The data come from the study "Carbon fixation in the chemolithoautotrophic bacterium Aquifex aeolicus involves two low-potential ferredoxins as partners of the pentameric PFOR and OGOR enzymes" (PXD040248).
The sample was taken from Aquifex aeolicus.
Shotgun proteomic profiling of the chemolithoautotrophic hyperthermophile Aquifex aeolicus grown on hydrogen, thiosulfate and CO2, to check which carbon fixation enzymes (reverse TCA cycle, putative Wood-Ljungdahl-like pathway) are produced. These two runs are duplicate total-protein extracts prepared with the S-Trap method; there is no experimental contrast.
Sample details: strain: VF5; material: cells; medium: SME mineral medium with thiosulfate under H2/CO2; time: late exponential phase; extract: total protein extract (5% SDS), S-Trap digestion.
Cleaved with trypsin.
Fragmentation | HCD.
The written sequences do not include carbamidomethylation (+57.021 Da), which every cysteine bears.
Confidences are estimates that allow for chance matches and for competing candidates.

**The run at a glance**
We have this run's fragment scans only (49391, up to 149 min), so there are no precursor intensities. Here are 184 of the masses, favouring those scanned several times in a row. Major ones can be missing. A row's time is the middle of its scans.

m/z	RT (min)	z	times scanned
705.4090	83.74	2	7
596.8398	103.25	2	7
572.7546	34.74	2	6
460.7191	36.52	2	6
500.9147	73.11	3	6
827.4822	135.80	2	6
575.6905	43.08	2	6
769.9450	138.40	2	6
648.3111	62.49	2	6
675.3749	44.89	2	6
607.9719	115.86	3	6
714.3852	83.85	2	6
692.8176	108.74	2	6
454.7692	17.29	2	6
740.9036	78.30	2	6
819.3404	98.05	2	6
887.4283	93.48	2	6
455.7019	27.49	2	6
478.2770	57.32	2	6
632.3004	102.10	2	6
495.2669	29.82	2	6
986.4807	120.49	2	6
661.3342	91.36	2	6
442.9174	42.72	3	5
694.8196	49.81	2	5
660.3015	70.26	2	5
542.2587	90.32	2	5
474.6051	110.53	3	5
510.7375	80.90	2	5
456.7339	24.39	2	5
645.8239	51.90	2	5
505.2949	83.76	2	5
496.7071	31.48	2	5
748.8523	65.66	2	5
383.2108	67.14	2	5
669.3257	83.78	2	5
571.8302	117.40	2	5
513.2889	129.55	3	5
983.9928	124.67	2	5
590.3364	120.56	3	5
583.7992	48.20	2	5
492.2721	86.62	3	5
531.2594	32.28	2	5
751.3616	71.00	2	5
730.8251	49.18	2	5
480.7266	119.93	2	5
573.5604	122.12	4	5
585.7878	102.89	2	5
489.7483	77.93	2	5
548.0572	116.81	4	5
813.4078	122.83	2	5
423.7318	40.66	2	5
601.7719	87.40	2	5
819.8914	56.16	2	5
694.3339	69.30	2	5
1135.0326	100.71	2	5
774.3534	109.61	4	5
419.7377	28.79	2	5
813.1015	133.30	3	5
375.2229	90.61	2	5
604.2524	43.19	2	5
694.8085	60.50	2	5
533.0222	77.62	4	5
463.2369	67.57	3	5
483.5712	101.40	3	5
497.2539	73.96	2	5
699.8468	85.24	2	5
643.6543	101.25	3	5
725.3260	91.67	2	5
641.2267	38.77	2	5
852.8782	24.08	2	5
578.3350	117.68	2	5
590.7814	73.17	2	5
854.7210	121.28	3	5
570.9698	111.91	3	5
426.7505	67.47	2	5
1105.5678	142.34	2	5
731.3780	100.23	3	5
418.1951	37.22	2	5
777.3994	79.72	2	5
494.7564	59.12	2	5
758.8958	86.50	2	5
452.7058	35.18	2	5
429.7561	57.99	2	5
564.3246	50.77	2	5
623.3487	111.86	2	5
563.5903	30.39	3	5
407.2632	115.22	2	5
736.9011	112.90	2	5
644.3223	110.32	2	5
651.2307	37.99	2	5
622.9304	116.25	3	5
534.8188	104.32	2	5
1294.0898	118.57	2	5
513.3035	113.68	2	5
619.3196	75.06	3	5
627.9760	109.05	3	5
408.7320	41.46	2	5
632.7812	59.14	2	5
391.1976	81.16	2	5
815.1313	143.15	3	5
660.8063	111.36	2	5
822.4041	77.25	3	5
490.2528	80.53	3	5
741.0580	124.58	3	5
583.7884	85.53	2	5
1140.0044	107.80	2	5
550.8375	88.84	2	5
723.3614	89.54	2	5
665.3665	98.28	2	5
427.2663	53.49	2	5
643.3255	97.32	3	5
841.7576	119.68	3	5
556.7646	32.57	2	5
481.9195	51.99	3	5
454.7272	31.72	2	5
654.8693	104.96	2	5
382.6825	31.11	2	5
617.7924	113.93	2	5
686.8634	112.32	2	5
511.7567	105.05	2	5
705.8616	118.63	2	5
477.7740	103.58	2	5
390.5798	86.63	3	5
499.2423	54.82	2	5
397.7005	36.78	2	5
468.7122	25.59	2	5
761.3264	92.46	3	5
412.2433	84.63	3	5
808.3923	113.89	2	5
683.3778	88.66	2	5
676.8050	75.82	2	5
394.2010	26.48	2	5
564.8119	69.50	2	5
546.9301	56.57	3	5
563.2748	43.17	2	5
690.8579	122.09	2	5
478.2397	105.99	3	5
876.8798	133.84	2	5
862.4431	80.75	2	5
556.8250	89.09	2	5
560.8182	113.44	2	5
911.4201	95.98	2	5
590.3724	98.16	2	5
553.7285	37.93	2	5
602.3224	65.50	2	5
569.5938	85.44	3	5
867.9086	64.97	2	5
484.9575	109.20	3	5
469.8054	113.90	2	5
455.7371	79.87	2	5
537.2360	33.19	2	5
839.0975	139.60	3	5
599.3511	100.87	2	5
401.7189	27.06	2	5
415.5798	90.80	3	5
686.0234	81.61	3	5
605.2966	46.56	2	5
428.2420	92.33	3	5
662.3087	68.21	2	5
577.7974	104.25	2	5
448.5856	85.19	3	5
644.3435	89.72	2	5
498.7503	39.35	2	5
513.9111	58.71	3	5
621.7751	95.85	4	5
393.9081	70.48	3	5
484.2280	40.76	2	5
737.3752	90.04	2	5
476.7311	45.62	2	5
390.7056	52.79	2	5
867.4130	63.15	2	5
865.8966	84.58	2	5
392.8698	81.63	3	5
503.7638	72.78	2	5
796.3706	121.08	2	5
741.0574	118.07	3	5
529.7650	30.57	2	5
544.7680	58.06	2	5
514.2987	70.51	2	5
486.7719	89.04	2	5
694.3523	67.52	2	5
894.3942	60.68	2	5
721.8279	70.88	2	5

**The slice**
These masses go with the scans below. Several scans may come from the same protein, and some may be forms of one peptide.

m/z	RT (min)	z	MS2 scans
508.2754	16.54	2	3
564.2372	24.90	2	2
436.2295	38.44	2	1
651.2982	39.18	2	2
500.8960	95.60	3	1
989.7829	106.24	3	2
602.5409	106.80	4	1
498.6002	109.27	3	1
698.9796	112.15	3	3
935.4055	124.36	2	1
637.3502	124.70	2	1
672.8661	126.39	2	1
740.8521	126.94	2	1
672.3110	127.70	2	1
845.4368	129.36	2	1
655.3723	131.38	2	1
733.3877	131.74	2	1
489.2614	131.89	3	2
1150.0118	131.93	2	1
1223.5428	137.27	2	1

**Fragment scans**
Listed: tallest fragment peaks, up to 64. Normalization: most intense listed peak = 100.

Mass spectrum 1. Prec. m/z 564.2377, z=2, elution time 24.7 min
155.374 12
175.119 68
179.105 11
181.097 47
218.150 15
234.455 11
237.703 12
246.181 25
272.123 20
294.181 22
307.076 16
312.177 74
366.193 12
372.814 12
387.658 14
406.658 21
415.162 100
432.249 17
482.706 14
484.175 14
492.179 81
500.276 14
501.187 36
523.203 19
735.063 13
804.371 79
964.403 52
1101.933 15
Potential peptides:
1. YCDEQGEVK, 0.90
Fragment assignments:
y2: 246.181
y4: 432.249
y8^2: 482.706
y7: 804.371
y8: 964.403

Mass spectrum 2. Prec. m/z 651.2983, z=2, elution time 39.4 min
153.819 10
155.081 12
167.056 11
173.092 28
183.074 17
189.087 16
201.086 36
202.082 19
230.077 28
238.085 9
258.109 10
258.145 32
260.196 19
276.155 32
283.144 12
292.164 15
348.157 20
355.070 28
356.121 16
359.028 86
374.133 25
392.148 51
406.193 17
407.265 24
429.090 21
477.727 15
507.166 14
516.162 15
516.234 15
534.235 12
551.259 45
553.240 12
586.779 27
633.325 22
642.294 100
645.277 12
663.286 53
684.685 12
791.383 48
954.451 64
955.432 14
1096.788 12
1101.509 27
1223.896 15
Potential peptides:
1. EAFYKEEEEK, 0.99
Fragment assignments:
a2: 173.092
b2-H2O: 183.074
b2: 201.086
y2-H2O: 258.145
y2: 276.155
internal YK: 292.164
b3: 348.157
y7^2: 477.727
y4-H2O: 516.234
y4: 534.235
y8^2: 551.259
y9^2: 586.779
p-H2O^2: 642.294
y5-H2O: 645.277
y5: 663.286
y6: 791.383
y7: 954.451
y8: 1101.509

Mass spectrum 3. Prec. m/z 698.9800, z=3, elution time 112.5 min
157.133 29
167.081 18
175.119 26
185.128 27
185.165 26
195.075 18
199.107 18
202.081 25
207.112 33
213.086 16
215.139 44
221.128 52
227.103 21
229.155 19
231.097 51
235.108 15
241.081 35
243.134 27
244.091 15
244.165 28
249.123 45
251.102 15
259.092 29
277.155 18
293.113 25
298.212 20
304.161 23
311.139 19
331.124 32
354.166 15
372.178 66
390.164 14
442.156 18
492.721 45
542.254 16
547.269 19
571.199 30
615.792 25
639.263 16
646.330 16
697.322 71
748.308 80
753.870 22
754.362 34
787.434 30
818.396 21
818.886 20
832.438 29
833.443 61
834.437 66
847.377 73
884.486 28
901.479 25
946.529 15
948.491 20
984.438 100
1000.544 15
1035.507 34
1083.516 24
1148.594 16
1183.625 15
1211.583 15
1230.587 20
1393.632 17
Potential peptides:
1. EESNEIYFVHVAEDEER, 0.99
Fragment assignments:
y1: 175.119
a2: 231.097
b2-H2O: 241.081
b2: 259.092
y2: 304.161
internal ESN: 331.124
b4-H2O: 442.156
y8^2: 492.721
y9^2: 542.254
internal YFVH: 547.269
b5-H2O: 571.199
y10^2: 615.792
y11^2: 697.322
y6: 748.308
y12^2: 753.870
y13^2: 818.396
y7: 847.377
y8: 984.438
y9: 1083.516
y10: 1230.587
y11: 1393.632
Likely also present: ALIVVNPEVSSIR [z=2] - b2 185.128, b3 298.212, y7 787.434, y8 901.479, y9 1000.544

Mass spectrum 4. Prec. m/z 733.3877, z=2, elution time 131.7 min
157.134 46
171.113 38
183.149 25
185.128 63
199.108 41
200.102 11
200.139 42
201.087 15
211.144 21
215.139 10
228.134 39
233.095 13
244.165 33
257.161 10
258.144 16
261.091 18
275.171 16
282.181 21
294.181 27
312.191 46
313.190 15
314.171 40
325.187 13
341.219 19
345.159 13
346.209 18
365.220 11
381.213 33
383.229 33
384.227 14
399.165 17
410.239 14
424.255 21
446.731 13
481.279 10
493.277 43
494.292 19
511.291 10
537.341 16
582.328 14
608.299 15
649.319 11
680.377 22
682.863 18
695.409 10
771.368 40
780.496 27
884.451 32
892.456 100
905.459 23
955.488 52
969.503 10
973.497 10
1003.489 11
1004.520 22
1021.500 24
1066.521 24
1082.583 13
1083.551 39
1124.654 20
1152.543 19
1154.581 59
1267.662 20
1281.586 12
Potential peptides:
1. TPLAQAIYDFAQK, 0.99
Fragment assignments:
internal LA-CO: 157.134
a2: 171.113
internal PL-CO: 183.149
internal LA: 185.128
b2: 199.108
internal AQ: 200.102
internal PL: 211.144
y2-H2O: 257.161
y2-NH3: 258.144
y2: 275.171
internal PLA: 282.181
b3-H2O: 294.181
b3: 312.191
y3: 346.209
b4-H2O: 365.220
b4: 383.229
internal LAQA: 384.227
internal PLAQ: 410.239
internal PLAQA: 481.279
y4: 493.277
b5: 511.291
b6: 582.328
y5: 608.299
y12^2: 682.863
b7: 695.409
y6: 771.368
y7: 884.451
y8: 955.488
b9: 973.497
y9-NH3: 1066.521
y9: 1083.551
y10: 1154.581
y11: 1267.662

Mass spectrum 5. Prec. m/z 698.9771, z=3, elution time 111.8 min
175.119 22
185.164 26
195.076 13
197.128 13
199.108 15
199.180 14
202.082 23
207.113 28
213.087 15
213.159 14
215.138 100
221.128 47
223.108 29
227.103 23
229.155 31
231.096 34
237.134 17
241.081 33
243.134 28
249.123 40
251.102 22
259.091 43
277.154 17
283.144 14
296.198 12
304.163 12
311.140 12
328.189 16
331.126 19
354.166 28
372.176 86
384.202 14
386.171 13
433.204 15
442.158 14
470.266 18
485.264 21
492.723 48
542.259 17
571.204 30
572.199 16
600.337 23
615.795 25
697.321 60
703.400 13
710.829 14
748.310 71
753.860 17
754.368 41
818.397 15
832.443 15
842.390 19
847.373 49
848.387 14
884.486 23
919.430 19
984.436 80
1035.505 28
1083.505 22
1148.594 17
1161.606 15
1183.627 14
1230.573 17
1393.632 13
The same precursor as scan 3. The peaks in common include scan 3's y9, y9^2, y10, y10^2, y11, y11^2, y12^2 and y13^2.
Potential peptides:
1. EESNEIYFVHVAEDEER, 0.99
Fragment assignments:
y1: 175.119
a2: 231.096
b2-H2O: 241.081
b2: 259.091
y2: 304.163
internal ESN: 331.126
internal FVH: 384.202
y3: 433.204
b4-H2O: 442.158
y8^2: 492.723
y9^2: 542.259
b5-H2O: 571.204
y10^2: 615.795
y11^2: 697.321
y6: 748.310
y12^2: 753.860
y13^2: 818.397
y7: 847.373
y8: 984.436
y9: 1083.505
y10: 1230.573
y11: 1393.632

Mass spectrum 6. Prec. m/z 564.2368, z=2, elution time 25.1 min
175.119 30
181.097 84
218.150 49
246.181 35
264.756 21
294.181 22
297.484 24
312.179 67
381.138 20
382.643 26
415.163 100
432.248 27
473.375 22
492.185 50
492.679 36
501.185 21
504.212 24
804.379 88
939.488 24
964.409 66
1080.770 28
Same precursor as scan 1 and at about the same time. Shared peaks include scan 1's y2, y4, y7 and y8.
Potential peptides:
1. YCDEQGEVK, 0.90
Fragment assignments:
y2: 246.181
y4: 432.248
y7: 804.379
y8: 964.409

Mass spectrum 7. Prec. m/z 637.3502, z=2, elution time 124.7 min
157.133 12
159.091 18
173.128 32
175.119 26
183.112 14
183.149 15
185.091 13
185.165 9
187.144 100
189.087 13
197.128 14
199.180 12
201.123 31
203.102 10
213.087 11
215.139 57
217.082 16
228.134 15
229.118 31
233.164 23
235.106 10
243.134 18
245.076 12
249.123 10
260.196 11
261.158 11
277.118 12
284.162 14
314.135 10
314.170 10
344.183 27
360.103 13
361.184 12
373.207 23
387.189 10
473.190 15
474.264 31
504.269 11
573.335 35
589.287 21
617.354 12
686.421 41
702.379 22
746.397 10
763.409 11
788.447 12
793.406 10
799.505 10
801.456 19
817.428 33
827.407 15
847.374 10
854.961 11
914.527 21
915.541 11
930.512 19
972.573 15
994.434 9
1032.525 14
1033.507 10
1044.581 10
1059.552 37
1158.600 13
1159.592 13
Potential peptides:
1. TLEIAELVEEK, 0.99
Fragment assignments:
a2: 187.144
b2-H2O: 197.128
b2: 215.139
internal EIA: 314.170
b3: 344.183
y3-H2O: 387.189
y4: 504.269
y5: 617.354
y6: 746.397
y7: 817.428
y8: 930.512
y9: 1059.552

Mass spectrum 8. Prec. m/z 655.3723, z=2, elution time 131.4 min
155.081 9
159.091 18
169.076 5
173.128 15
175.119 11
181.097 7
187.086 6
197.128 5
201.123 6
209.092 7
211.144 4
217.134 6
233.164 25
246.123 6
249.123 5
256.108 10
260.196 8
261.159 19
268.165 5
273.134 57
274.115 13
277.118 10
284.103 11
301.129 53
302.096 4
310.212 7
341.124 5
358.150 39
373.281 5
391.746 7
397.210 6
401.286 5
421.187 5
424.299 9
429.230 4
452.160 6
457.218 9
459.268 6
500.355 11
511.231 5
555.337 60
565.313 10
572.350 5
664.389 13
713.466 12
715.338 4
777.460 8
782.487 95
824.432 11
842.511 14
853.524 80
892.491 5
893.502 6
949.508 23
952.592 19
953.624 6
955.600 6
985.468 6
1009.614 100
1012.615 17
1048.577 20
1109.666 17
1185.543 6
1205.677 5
Potential peptides:
1. NWGVAPLINIGR, 0.99
Fragment assignments:
imm(W): 159.091
y1: 175.119
internal PL: 211.144
internal VAP: 268.165
a2: 273.134
b2-NH3: 284.103
b2: 301.129
b3-NH3: 341.124
b3: 358.150
y7^2: 391.746
b4: 457.218
y4: 459.268
b5-NH3: 511.231
y5: 572.350
y7: 782.487
y8: 853.524
y9: 952.592
y10: 1009.614

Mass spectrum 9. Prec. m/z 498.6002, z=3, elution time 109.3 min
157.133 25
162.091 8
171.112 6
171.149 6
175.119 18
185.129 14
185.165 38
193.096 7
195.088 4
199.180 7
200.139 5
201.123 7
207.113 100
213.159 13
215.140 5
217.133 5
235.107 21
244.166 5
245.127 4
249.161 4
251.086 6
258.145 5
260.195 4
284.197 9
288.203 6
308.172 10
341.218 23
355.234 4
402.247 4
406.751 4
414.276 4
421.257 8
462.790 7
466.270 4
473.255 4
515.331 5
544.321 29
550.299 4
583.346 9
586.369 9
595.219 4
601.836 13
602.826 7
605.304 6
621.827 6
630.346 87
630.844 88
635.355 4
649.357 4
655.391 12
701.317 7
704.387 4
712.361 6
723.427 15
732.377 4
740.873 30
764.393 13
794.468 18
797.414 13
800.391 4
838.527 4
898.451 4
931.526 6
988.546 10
Potential peptides:
1. SFGDYLRPGALAAR, 0.90
Fragment assignments:
y1: 175.119
a2: 207.113
b2: 235.107
y9^2: 462.790
y10^2: 544.321
y11^2: 601.836
y12-NH3^2: 621.827
y12^2: 630.346
y12^2 iso1: 630.844
y7: 655.391
y8-NH3: 794.468

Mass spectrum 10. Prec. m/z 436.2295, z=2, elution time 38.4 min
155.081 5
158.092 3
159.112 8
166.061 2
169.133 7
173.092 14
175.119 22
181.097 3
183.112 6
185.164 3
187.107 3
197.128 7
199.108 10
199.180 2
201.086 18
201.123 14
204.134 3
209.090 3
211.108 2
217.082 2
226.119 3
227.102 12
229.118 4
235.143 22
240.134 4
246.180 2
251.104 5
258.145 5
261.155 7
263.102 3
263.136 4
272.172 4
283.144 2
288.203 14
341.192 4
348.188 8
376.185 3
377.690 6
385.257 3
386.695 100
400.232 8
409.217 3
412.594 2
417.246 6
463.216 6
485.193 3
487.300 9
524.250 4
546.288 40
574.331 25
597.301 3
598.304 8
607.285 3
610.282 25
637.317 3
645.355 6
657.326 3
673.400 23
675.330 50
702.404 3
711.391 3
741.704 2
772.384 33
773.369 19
Potential peptides:
1. VPEEELR, 0.99
Fragment assignments:
y1-NH3: 158.092
a2: 169.133
y1: 175.119
b2: 197.128
internal PE-CO: 199.108
internal PE-H2O: 209.090
internal PE: 227.102
y2: 288.203
y6-H2O^2: 377.690
y6^2: 386.695
y3: 417.246
y4: 546.288
y5-H2O: 657.326
y5: 675.330
y6: 772.384

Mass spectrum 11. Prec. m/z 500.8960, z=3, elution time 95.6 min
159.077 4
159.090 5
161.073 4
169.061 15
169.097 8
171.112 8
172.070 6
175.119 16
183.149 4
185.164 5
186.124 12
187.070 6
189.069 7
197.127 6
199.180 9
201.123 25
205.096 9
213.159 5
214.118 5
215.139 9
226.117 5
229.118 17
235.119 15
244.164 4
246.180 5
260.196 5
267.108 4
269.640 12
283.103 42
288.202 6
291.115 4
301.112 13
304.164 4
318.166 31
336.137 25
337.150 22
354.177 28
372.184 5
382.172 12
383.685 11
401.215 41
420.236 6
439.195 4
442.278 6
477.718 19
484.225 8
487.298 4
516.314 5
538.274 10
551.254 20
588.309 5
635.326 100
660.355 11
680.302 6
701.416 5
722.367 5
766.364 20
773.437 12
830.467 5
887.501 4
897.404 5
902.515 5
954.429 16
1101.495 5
Potential peptides:
1. EGNVFGMMPHPER, 0.99
Fragment assignments:
a2: 159.077
internal GM-CO: 161.073
b2-H2O: 169.061
internal GN: 172.070
y1: 175.119
internal NV-CO: 186.124
b2: 187.070
internal GM: 189.069
internal FG: 205.096
internal NV: 214.118
internal PH: 235.119
y4^2: 269.640
b3-H2O: 283.103
b3: 301.112
y2: 304.164
y5^2: 318.166
internal FGM: 336.137
b4-H2O: 382.172
y6^2: 383.685
y3: 401.215
y8^2: 477.718
y4: 538.274
y9^2: 551.254
y5: 635.326
y6: 766.364
y7: 897.404
y8: 954.429
y9: 1101.495

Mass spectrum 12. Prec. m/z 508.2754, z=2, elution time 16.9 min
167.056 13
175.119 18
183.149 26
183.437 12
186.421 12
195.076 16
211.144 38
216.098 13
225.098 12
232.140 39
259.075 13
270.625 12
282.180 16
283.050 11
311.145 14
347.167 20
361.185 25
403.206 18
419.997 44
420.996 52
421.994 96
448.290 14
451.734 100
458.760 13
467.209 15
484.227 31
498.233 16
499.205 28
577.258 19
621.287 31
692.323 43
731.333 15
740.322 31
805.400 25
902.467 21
Potential peptides:
1. IPIAHHDGR, 0.99
Fragment assignments:
y1: 175.119
a2: 183.149
b2: 211.144
y2: 232.140
internal PIA: 282.180
y5^2: 311.145
y3: 347.167
y7^2: 403.206
y8^2: 451.734
y4: 484.227
y5: 621.287
y6: 692.323
y7: 805.400
y8: 902.467

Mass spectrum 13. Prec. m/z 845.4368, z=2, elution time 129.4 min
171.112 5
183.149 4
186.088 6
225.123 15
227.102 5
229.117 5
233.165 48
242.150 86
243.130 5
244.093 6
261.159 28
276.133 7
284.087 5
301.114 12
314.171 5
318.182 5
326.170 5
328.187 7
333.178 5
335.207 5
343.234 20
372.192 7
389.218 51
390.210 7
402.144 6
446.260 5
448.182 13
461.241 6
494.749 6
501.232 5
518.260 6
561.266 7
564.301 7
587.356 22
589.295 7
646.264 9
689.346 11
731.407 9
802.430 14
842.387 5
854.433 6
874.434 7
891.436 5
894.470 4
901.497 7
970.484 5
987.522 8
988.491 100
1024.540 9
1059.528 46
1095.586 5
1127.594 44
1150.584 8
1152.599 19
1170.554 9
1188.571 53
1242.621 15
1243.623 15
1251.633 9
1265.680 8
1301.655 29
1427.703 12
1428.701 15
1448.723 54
Potential peptides:
1. IQFIEAPCGSPFPVK, 0.99
Fragment assignments:
b2-NH3: 225.123
internal FI-CO: 233.165
b2: 242.150
internal FI: 261.159
internal QF: 276.133
internal IEA: 314.171
y3: 343.234
b3-NH3: 372.192
b3: 389.218
internal PCGS: 402.144
internal FIEA: 461.241
y9^2: 494.749
internal QFIE: 518.260
y5: 587.356
internal PCGSPF: 646.264
y7: 731.407
y8: 891.436
y9-H2O: 970.484
y9: 988.491
y10: 1059.528
y11-H2O: 1170.554
y11: 1188.571
y12: 1301.655
y13: 1448.723
Likely also present: DDPLTYLNVSNEGVR [z=2] - y8 874.434, y9 987.522, y10 1150.584, y11 1251.633

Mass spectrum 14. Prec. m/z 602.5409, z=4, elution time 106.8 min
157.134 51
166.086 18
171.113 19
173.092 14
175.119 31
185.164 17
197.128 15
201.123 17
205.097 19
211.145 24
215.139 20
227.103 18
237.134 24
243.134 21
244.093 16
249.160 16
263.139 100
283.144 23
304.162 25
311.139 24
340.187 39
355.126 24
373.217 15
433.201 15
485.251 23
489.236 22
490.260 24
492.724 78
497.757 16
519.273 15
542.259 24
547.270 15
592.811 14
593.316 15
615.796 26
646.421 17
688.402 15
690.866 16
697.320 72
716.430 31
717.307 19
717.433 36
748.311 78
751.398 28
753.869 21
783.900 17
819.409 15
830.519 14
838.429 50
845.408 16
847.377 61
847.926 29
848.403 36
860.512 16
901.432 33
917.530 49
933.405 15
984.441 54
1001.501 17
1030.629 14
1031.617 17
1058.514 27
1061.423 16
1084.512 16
Compared with scan 3, this peptide measures about 312.22 Da heavier. The peaks in common include that scan's y6, y7, y8, y8^2, y9^2, y10^2, y11^2 and y12^2.
Potential peptides:
1. ALKEESNEIYFVHVAEDEER, 0.99
Fragment assignments:
a2: 157.134
y1: 175.119
y2: 304.162
y3: 433.201
y8^2: 492.724
y9^2: 542.259
internal YFVH: 547.270
y10^2: 615.796
y11^2: 697.320
y6: 748.311
y12^2: 753.869
y7: 847.377
b8: 901.432
y8: 984.441

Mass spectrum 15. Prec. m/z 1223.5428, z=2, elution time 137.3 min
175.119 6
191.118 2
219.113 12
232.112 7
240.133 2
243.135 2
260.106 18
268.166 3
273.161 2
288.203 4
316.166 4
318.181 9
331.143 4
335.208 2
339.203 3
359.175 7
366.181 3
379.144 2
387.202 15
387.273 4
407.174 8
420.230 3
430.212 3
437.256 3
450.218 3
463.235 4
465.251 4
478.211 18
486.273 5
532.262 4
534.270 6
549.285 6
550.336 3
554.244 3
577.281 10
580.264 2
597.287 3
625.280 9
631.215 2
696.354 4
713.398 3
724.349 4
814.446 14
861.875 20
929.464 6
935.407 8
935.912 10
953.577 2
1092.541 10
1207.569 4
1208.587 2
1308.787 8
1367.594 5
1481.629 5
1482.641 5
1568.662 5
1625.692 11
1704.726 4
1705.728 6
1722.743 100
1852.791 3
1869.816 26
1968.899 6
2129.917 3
Potential peptides:
1. FAVCVFPGSNCDYDTYYVIR, 0.99
Fragment assignments:
y1: 175.119
a2: 191.118
b2: 219.113
internal VC-CO: 232.112
internal VC: 260.106
y2: 288.203
b3: 318.181
internal AVC: 331.143
internal VCV: 359.175
y3: 387.273
internal CVF: 407.174
internal AVCV: 430.212
a4: 450.218
b4: 478.211
a5: 549.285
y4: 550.336
b5: 577.281
internal PGSNCD: 631.215
a6: 696.354
y5: 713.398
b6: 724.349
y6: 814.446
y14^2: 861.875
y15^2: 935.407
y15^2 iso1: 935.912
y8: 1092.541
y9: 1207.569
y10: 1367.594
y11: 1481.629
y11 iso1: 1482.641
y12: 1568.662
y13: 1625.692
y14-H2O: 1704.726
y14-NH3: 1705.728
y14: 1722.743
y15-NH3: 1852.791
y15: 1869.816

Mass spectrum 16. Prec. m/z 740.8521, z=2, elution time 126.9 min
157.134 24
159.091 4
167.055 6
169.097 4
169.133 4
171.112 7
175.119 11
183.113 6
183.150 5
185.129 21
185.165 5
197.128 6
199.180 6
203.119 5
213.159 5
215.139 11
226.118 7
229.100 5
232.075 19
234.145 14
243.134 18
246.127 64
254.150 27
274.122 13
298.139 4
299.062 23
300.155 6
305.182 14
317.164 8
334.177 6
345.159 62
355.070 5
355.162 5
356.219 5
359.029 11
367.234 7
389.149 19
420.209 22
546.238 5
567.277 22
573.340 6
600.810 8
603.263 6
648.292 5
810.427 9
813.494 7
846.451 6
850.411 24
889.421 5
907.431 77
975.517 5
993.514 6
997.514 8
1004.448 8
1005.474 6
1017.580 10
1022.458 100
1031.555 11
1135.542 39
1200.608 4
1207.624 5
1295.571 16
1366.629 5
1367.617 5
Potential peptides:
1. LACIDGPWFDASK at M+1, 0.99
Fragment assignments:
a2: 157.134
imm(W): 159.091
b2: 185.129
internal AC: 232.075
y2: 234.145
internal CI-CO: 246.127
internal CI: 274.122
y3: 305.182
a3: 317.164
b3: 345.159
internal CID: 389.149
y4: 420.209
internal PWFD: 546.238
y5: 567.277
y11^2: 648.292
y7: 850.411
y8-H2O: 889.421
y8: 907.431
y9-H2O: 1004.448
y9: 1022.458
y10: 1135.542
y11: 1295.571

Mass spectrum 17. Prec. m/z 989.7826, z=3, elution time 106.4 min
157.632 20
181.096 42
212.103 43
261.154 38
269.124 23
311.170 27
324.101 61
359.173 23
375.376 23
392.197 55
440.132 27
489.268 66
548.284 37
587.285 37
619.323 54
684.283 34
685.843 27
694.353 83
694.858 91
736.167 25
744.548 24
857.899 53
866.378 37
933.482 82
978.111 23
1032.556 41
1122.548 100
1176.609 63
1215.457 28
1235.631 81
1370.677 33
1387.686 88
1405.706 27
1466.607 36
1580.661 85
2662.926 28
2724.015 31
Potential peptides:
1. YCDEQGEVKEEVNPNGSVSNIAGVMNK, 0.90
Fragment assignments:
internal NP: 212.103
y2: 261.154
internal PNG: 269.124
internal VNP: 311.170
b2: 324.101
internal AGVM: 359.173
y3: 392.197
y5: 548.284
y6: 619.323
b11^2: 684.283
y14-NH3^2: 685.843
y14^2: 694.353
y14^2 iso1: 694.858
y9: 933.482
y10: 1032.556
y12: 1176.609
y14-NH3: 1370.677
y14: 1387.686
b12: 1466.607
b13: 1580.661

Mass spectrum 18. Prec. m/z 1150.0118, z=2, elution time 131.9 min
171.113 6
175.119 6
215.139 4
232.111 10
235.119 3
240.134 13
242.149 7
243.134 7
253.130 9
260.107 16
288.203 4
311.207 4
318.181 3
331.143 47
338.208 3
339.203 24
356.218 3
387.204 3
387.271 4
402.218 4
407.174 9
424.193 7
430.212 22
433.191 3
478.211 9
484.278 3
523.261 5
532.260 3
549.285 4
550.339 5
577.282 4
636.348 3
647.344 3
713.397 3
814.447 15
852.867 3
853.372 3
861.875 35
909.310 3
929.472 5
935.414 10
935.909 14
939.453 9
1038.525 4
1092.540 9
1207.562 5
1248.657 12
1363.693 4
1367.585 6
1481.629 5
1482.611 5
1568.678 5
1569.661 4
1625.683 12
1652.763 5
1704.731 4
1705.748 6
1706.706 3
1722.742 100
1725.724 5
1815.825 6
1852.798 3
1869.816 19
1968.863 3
Compared with scan 15, the neutral mass is about 147.06 Da lighter. The peaks in common include scan 15's y10, y11, y12, y13, y14, y14^2, y15 and y15^2. Shifted by that mass: scan 15's b3 to 171.113 (b2 here), b4 to 331.143 (b3 here), b5 to 430.212 (b4 here), b6 to 577.282 (b5 here).
Potential peptides:
1. AVCVFPGSNCDYDTYYVIR, 0.99
Fragment assignments:
b2: 171.113
y1: 175.119
internal VC-CO: 232.111
internal VC: 260.107
y2: 288.203
b3: 331.143
y3: 387.271
a4: 402.218
internal CVF: 407.174
b4: 430.212
a5: 549.285
y4: 550.339
b5: 577.282
y5: 713.397
y6: 814.447
y14-H2O^2: 852.867
y14-H2O^2 iso1: 853.372
y14^2: 861.875
y7: 929.472
y15^2: 935.414
y15^2 iso1: 935.909
y8: 1092.540
y9: 1207.562
y10: 1367.585
y11: 1481.629
y12: 1568.678
y13: 1625.683
y14-H2O: 1704.731
y14-H2O iso1: 1705.748
y14: 1722.742
y15-NH3: 1852.798
y15: 1869.816
y16: 1968.863

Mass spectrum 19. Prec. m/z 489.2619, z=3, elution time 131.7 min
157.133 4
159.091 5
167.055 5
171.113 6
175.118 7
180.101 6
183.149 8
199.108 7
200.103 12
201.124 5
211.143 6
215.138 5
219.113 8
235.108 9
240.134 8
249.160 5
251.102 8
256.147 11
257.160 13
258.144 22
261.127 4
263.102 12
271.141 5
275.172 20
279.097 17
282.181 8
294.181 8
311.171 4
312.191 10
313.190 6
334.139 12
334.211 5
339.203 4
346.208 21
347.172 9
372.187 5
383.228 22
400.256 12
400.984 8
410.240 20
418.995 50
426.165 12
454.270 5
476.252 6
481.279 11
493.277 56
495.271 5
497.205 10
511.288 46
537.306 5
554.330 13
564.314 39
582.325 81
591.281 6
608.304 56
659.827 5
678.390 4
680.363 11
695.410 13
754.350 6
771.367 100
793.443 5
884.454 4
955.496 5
Same neutral mass as scan 4, in a different charge state and at about the same time. Recurring here: that scan's b7, y2, y3, y4, y5, y6, y7 and y8.
Potential peptides:
1. TPLAQAIYDFAQK, 0.99
Fragment assignments:
a2: 171.113
internal PL-CO: 183.149
b2: 199.108
internal AQ: 200.103
internal PL: 211.143
internal FA: 219.113
internal DF-CO: 235.108
internal YD-CO: 251.102
y2-H2O: 257.160
y2-NH3: 258.144
internal DF: 263.102
internal AQA: 271.141
y2: 275.172
internal YD: 279.097
internal PLA: 282.181
b3-H2O: 294.181
b3: 312.191
internal DFA: 334.139
y3: 346.208
internal FAQ: 347.172
b4: 383.228
internal PLAQ: 410.240
internal YDF: 426.165
y4-NH3: 476.252
internal PLAQA: 481.279
y4: 493.277
internal YDFA: 497.205
b5: 511.288
a6: 554.330
b6-H2O: 564.314
b6: 582.325
y5-NH3: 591.281
y5: 608.304
b7: 695.410
y6: 771.367
y7: 884.454
y8: 955.496

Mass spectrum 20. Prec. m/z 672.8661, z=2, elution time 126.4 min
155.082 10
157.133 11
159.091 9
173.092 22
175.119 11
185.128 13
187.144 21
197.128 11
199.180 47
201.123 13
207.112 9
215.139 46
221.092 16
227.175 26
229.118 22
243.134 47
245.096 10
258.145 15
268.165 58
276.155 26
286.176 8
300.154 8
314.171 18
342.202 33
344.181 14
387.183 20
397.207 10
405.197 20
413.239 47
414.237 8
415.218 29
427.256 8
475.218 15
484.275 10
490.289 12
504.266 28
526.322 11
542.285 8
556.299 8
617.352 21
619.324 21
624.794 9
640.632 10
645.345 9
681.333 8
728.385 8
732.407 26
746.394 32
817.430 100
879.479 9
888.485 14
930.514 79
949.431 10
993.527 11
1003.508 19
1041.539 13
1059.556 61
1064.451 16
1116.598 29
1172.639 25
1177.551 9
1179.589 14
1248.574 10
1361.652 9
Relative to scan 7, the neutral mass is about 71.03 Da heavier. Shared peaks include that scan's y4, y5, y6, y7, y8 and y9. Moved by the same mass: scan 7's b2 to 286.176 (b3 here), b3 to 415.218 (b4 here).
Potential peptides:
1. ATLEIAELVEEK, 0.99
Fragment assignments:
b2-H2O: 155.082
internal IA-CO: 157.133
b2: 173.092
internal IA: 185.128
internal TL-CO: 187.144
internal VE-CO: 201.123
internal TL: 215.139
internal VE: 229.118
internal LE: 243.134
y2-H2O: 258.145
b3-H2O: 268.165
y2: 276.155
b3: 286.176
internal EIA: 314.171
internal ELV: 342.202
internal TLE: 344.181
y3-H2O: 387.183
b4-H2O: 397.207
y3: 405.197
internal AELV: 413.239
b4: 415.218
internal LEIA: 427.256
y4: 504.266
y5: 617.352
b7: 728.385
y6: 746.394
y7: 817.430
y8: 930.514
y9-H2O: 1041.539
y9: 1059.556
y10: 1172.639
Likely also present: VPM[+15.9949]WQLAIDSGCHYVAR [z=3] - y1 175.119, b2 197.128, y5 645.345, y8 949.431, y9 1064.451, y11 1248.574

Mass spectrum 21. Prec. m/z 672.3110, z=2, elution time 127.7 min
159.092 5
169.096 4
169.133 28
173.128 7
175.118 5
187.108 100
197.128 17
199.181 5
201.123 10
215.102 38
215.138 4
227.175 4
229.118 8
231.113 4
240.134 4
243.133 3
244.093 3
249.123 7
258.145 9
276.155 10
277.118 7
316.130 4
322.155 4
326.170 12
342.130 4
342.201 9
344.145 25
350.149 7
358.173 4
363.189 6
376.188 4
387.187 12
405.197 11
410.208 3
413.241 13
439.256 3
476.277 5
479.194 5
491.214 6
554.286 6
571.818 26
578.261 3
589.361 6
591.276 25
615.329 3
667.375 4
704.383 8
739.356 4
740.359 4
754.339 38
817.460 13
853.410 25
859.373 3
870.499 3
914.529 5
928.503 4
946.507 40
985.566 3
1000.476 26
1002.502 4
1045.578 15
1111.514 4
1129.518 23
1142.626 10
Potential peptides:
1. DVEFVYWEEK, 0.99
Fragment assignments:
imm(W): 159.092
a2: 187.108
internal VE-CO: 201.123
b2: 215.102
internal VE: 229.118
internal EF-CO: 249.123
y2-H2O: 258.145
y2: 276.155
internal EF: 277.118
internal WE: 316.130
internal YW-CO: 322.155
b3: 344.145
internal YW: 350.149
internal VEF-H2O: 358.173
internal VEF: 376.188
y3-H2O: 387.187
y3: 405.197
internal FVY: 410.208
internal YWE: 479.194
b4: 491.214
internal VYWE: 578.261
y4: 591.276
y5: 754.339
y6: 853.410
y7: 1000.476
y8-H2O: 1111.514
y8: 1129.518

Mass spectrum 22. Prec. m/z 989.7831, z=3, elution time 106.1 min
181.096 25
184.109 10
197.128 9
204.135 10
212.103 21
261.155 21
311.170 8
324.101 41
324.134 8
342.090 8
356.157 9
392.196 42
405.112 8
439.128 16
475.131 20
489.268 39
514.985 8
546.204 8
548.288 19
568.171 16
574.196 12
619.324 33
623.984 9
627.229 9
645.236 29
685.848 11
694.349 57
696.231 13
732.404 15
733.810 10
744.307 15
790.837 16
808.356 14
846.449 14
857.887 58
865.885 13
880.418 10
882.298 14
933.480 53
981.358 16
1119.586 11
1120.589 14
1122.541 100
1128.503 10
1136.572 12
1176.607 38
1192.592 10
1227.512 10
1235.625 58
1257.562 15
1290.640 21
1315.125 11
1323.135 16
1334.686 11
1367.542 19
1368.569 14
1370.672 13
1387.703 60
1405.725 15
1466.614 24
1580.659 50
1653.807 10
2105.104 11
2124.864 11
Same precursor as scan 17 and at about the same time. Shared peaks include scan 17's y2, y3, y5, y6, y9, y12, y14 and y14^2.
Potential peptides:
1. YCDEQGEVKEEVNPNGSVSNIAGVMNK, 0.99
Fragment assignments:
internal NP-CO: 184.109
internal NP: 212.103
y2: 261.155
internal VNP: 311.170
b2: 324.101
internal PNGS: 356.157
y3: 392.196
b3: 439.128
y5: 548.288
b4: 568.171
y6: 619.324
y14-NH3^2: 685.848
y14^2: 694.349
b5: 696.231
y7: 732.404
b12^2: 733.810
b13^2: 790.837
y8: 846.449
b7: 882.298
y9: 933.480
b8: 981.358
y11: 1119.586
y11 iso1: 1120.589
y22^2: 1136.572
y12: 1176.607
y13: 1290.640
b11: 1367.542
y14-NH3: 1370.672
y14: 1387.703
b12: 1466.614
b13: 1580.659

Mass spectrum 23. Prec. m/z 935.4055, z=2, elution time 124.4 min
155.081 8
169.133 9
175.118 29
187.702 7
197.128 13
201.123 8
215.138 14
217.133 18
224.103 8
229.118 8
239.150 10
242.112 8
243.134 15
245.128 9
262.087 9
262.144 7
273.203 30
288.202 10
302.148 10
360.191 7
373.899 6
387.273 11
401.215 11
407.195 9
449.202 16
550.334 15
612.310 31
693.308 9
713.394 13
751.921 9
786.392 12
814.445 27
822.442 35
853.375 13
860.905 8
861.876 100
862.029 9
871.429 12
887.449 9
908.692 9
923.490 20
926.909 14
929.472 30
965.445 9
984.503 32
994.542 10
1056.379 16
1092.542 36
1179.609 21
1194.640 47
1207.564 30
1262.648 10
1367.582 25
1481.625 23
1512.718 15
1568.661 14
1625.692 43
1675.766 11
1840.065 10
Relative to scan 18, the neutral mass is about 429.21 Da lighter. Recurring here: that scan's y7, y8, y9, y10, y11, y12, y13 and y14^2.
Potential peptides:
1. FPGSNCDYDTYYVIR, 0.99
Fragment assignments:
internal PG: 155.081
y1: 175.118
a2: 217.133
internal PGS-H2O: 224.103
internal PGS: 242.112
b2: 245.128
y2: 288.202
b3: 302.148
y3: 387.273
y4: 550.334
y5: 713.394
y6: 814.445
y14-NH3^2: 853.375
y14^2: 861.876
p-NH3^2: 926.909
y7: 929.472
b9: 1056.379
y8: 1092.542
y9: 1207.564
y10: 1367.582
y11: 1481.625
y12: 1568.661
y13: 1625.692

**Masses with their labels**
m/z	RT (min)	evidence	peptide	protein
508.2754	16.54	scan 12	IPIAHHDGR	purQ
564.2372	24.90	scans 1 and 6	YCDEQGEVK	purQ
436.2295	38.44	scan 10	VPEEELR	purQ
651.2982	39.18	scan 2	EAFYKEEEEK	Dihydroorotate dehydrogenase electron transfer subunit iron-sulphur cluster binding domain-containing protein (O67867)
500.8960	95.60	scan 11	EGNVFGMMPHPER	purQ
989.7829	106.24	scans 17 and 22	YCDEQGEVKEEVNPNGSVSNIAGVMNK	purQ
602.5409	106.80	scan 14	ALKEESNEIYFVHVAEDEER	Dihydroorotate dehydrogenase electron transfer subunit iron-sulphur cluster binding domain-containing protein (O67867)
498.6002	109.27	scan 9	SFGDYLRPGALAAR	purQ
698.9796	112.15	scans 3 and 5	EESNEIYFVHVAEDEER	Dihydroorotate dehydrogenase electron transfer subunit iron-sulphur cluster binding domain-containing protein (O67867)
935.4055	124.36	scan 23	FPGSNCDYDTYYVIR	purQ
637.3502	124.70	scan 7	TLEIAELVEEK	Dihydroorotate dehydrogenase electron transfer subunit iron-sulphur cluster binding domain-containing protein (O67867)
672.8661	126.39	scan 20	ATLEIAELVEEK	Dihydroorotate dehydrogenase electron transfer subunit iron-sulphur cluster binding domain-containing protein (O67867)
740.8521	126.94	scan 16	LACIDGPWFDASK at M+1	Dihydroorotate dehydrogenase electron transfer subunit iron-sulphur cluster binding domain-containing protein (O67867)
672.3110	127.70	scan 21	DVEFVYWEEK	purQ
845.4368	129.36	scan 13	IQFIEAPCGSPFPVK	Dihydroorotate dehydrogenase electron transfer subunit iron-sulphur cluster binding domain-containing protein (O67867)
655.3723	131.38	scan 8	NWGVAPLINIGR	Dihydroorotate dehydrogenase electron transfer subunit iron-sulphur cluster binding domain-containing protein (O67867)
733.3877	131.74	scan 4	TPLAQAIYDFAQK	purQ
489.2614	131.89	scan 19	TPLAQAIYDFAQK	purQ
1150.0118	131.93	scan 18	AVCVFPGSNCDYDTYYVIR	purQ
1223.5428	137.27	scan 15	FAVCVFPGSNCDYDTYYVIR	purQ

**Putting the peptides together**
- Scans 1, 4, 6, 9, 10, 11, 12, 15, 17, 18, 19, 21, 22 and 23: 11 peptides of Phosphoribosylformylglycinamidine synthase subunit PurQ (purQ, O67190). These scans cover residues 3-22, 28-37, 52-78, 138-146, 149-155 and 167-206 of its 227 residues.
- Scans 2, 3, 5, 7, 8, 13, 14, 16 and 20: 8 peptides of Dihydroorotate dehydrogenase electron transfer subunit iron-sulphur cluster binding domain-containing protein (aq_2098, O67867). These scans cover residues 66-92, 103-134, 231-243 and 253-262 of its 279 residues.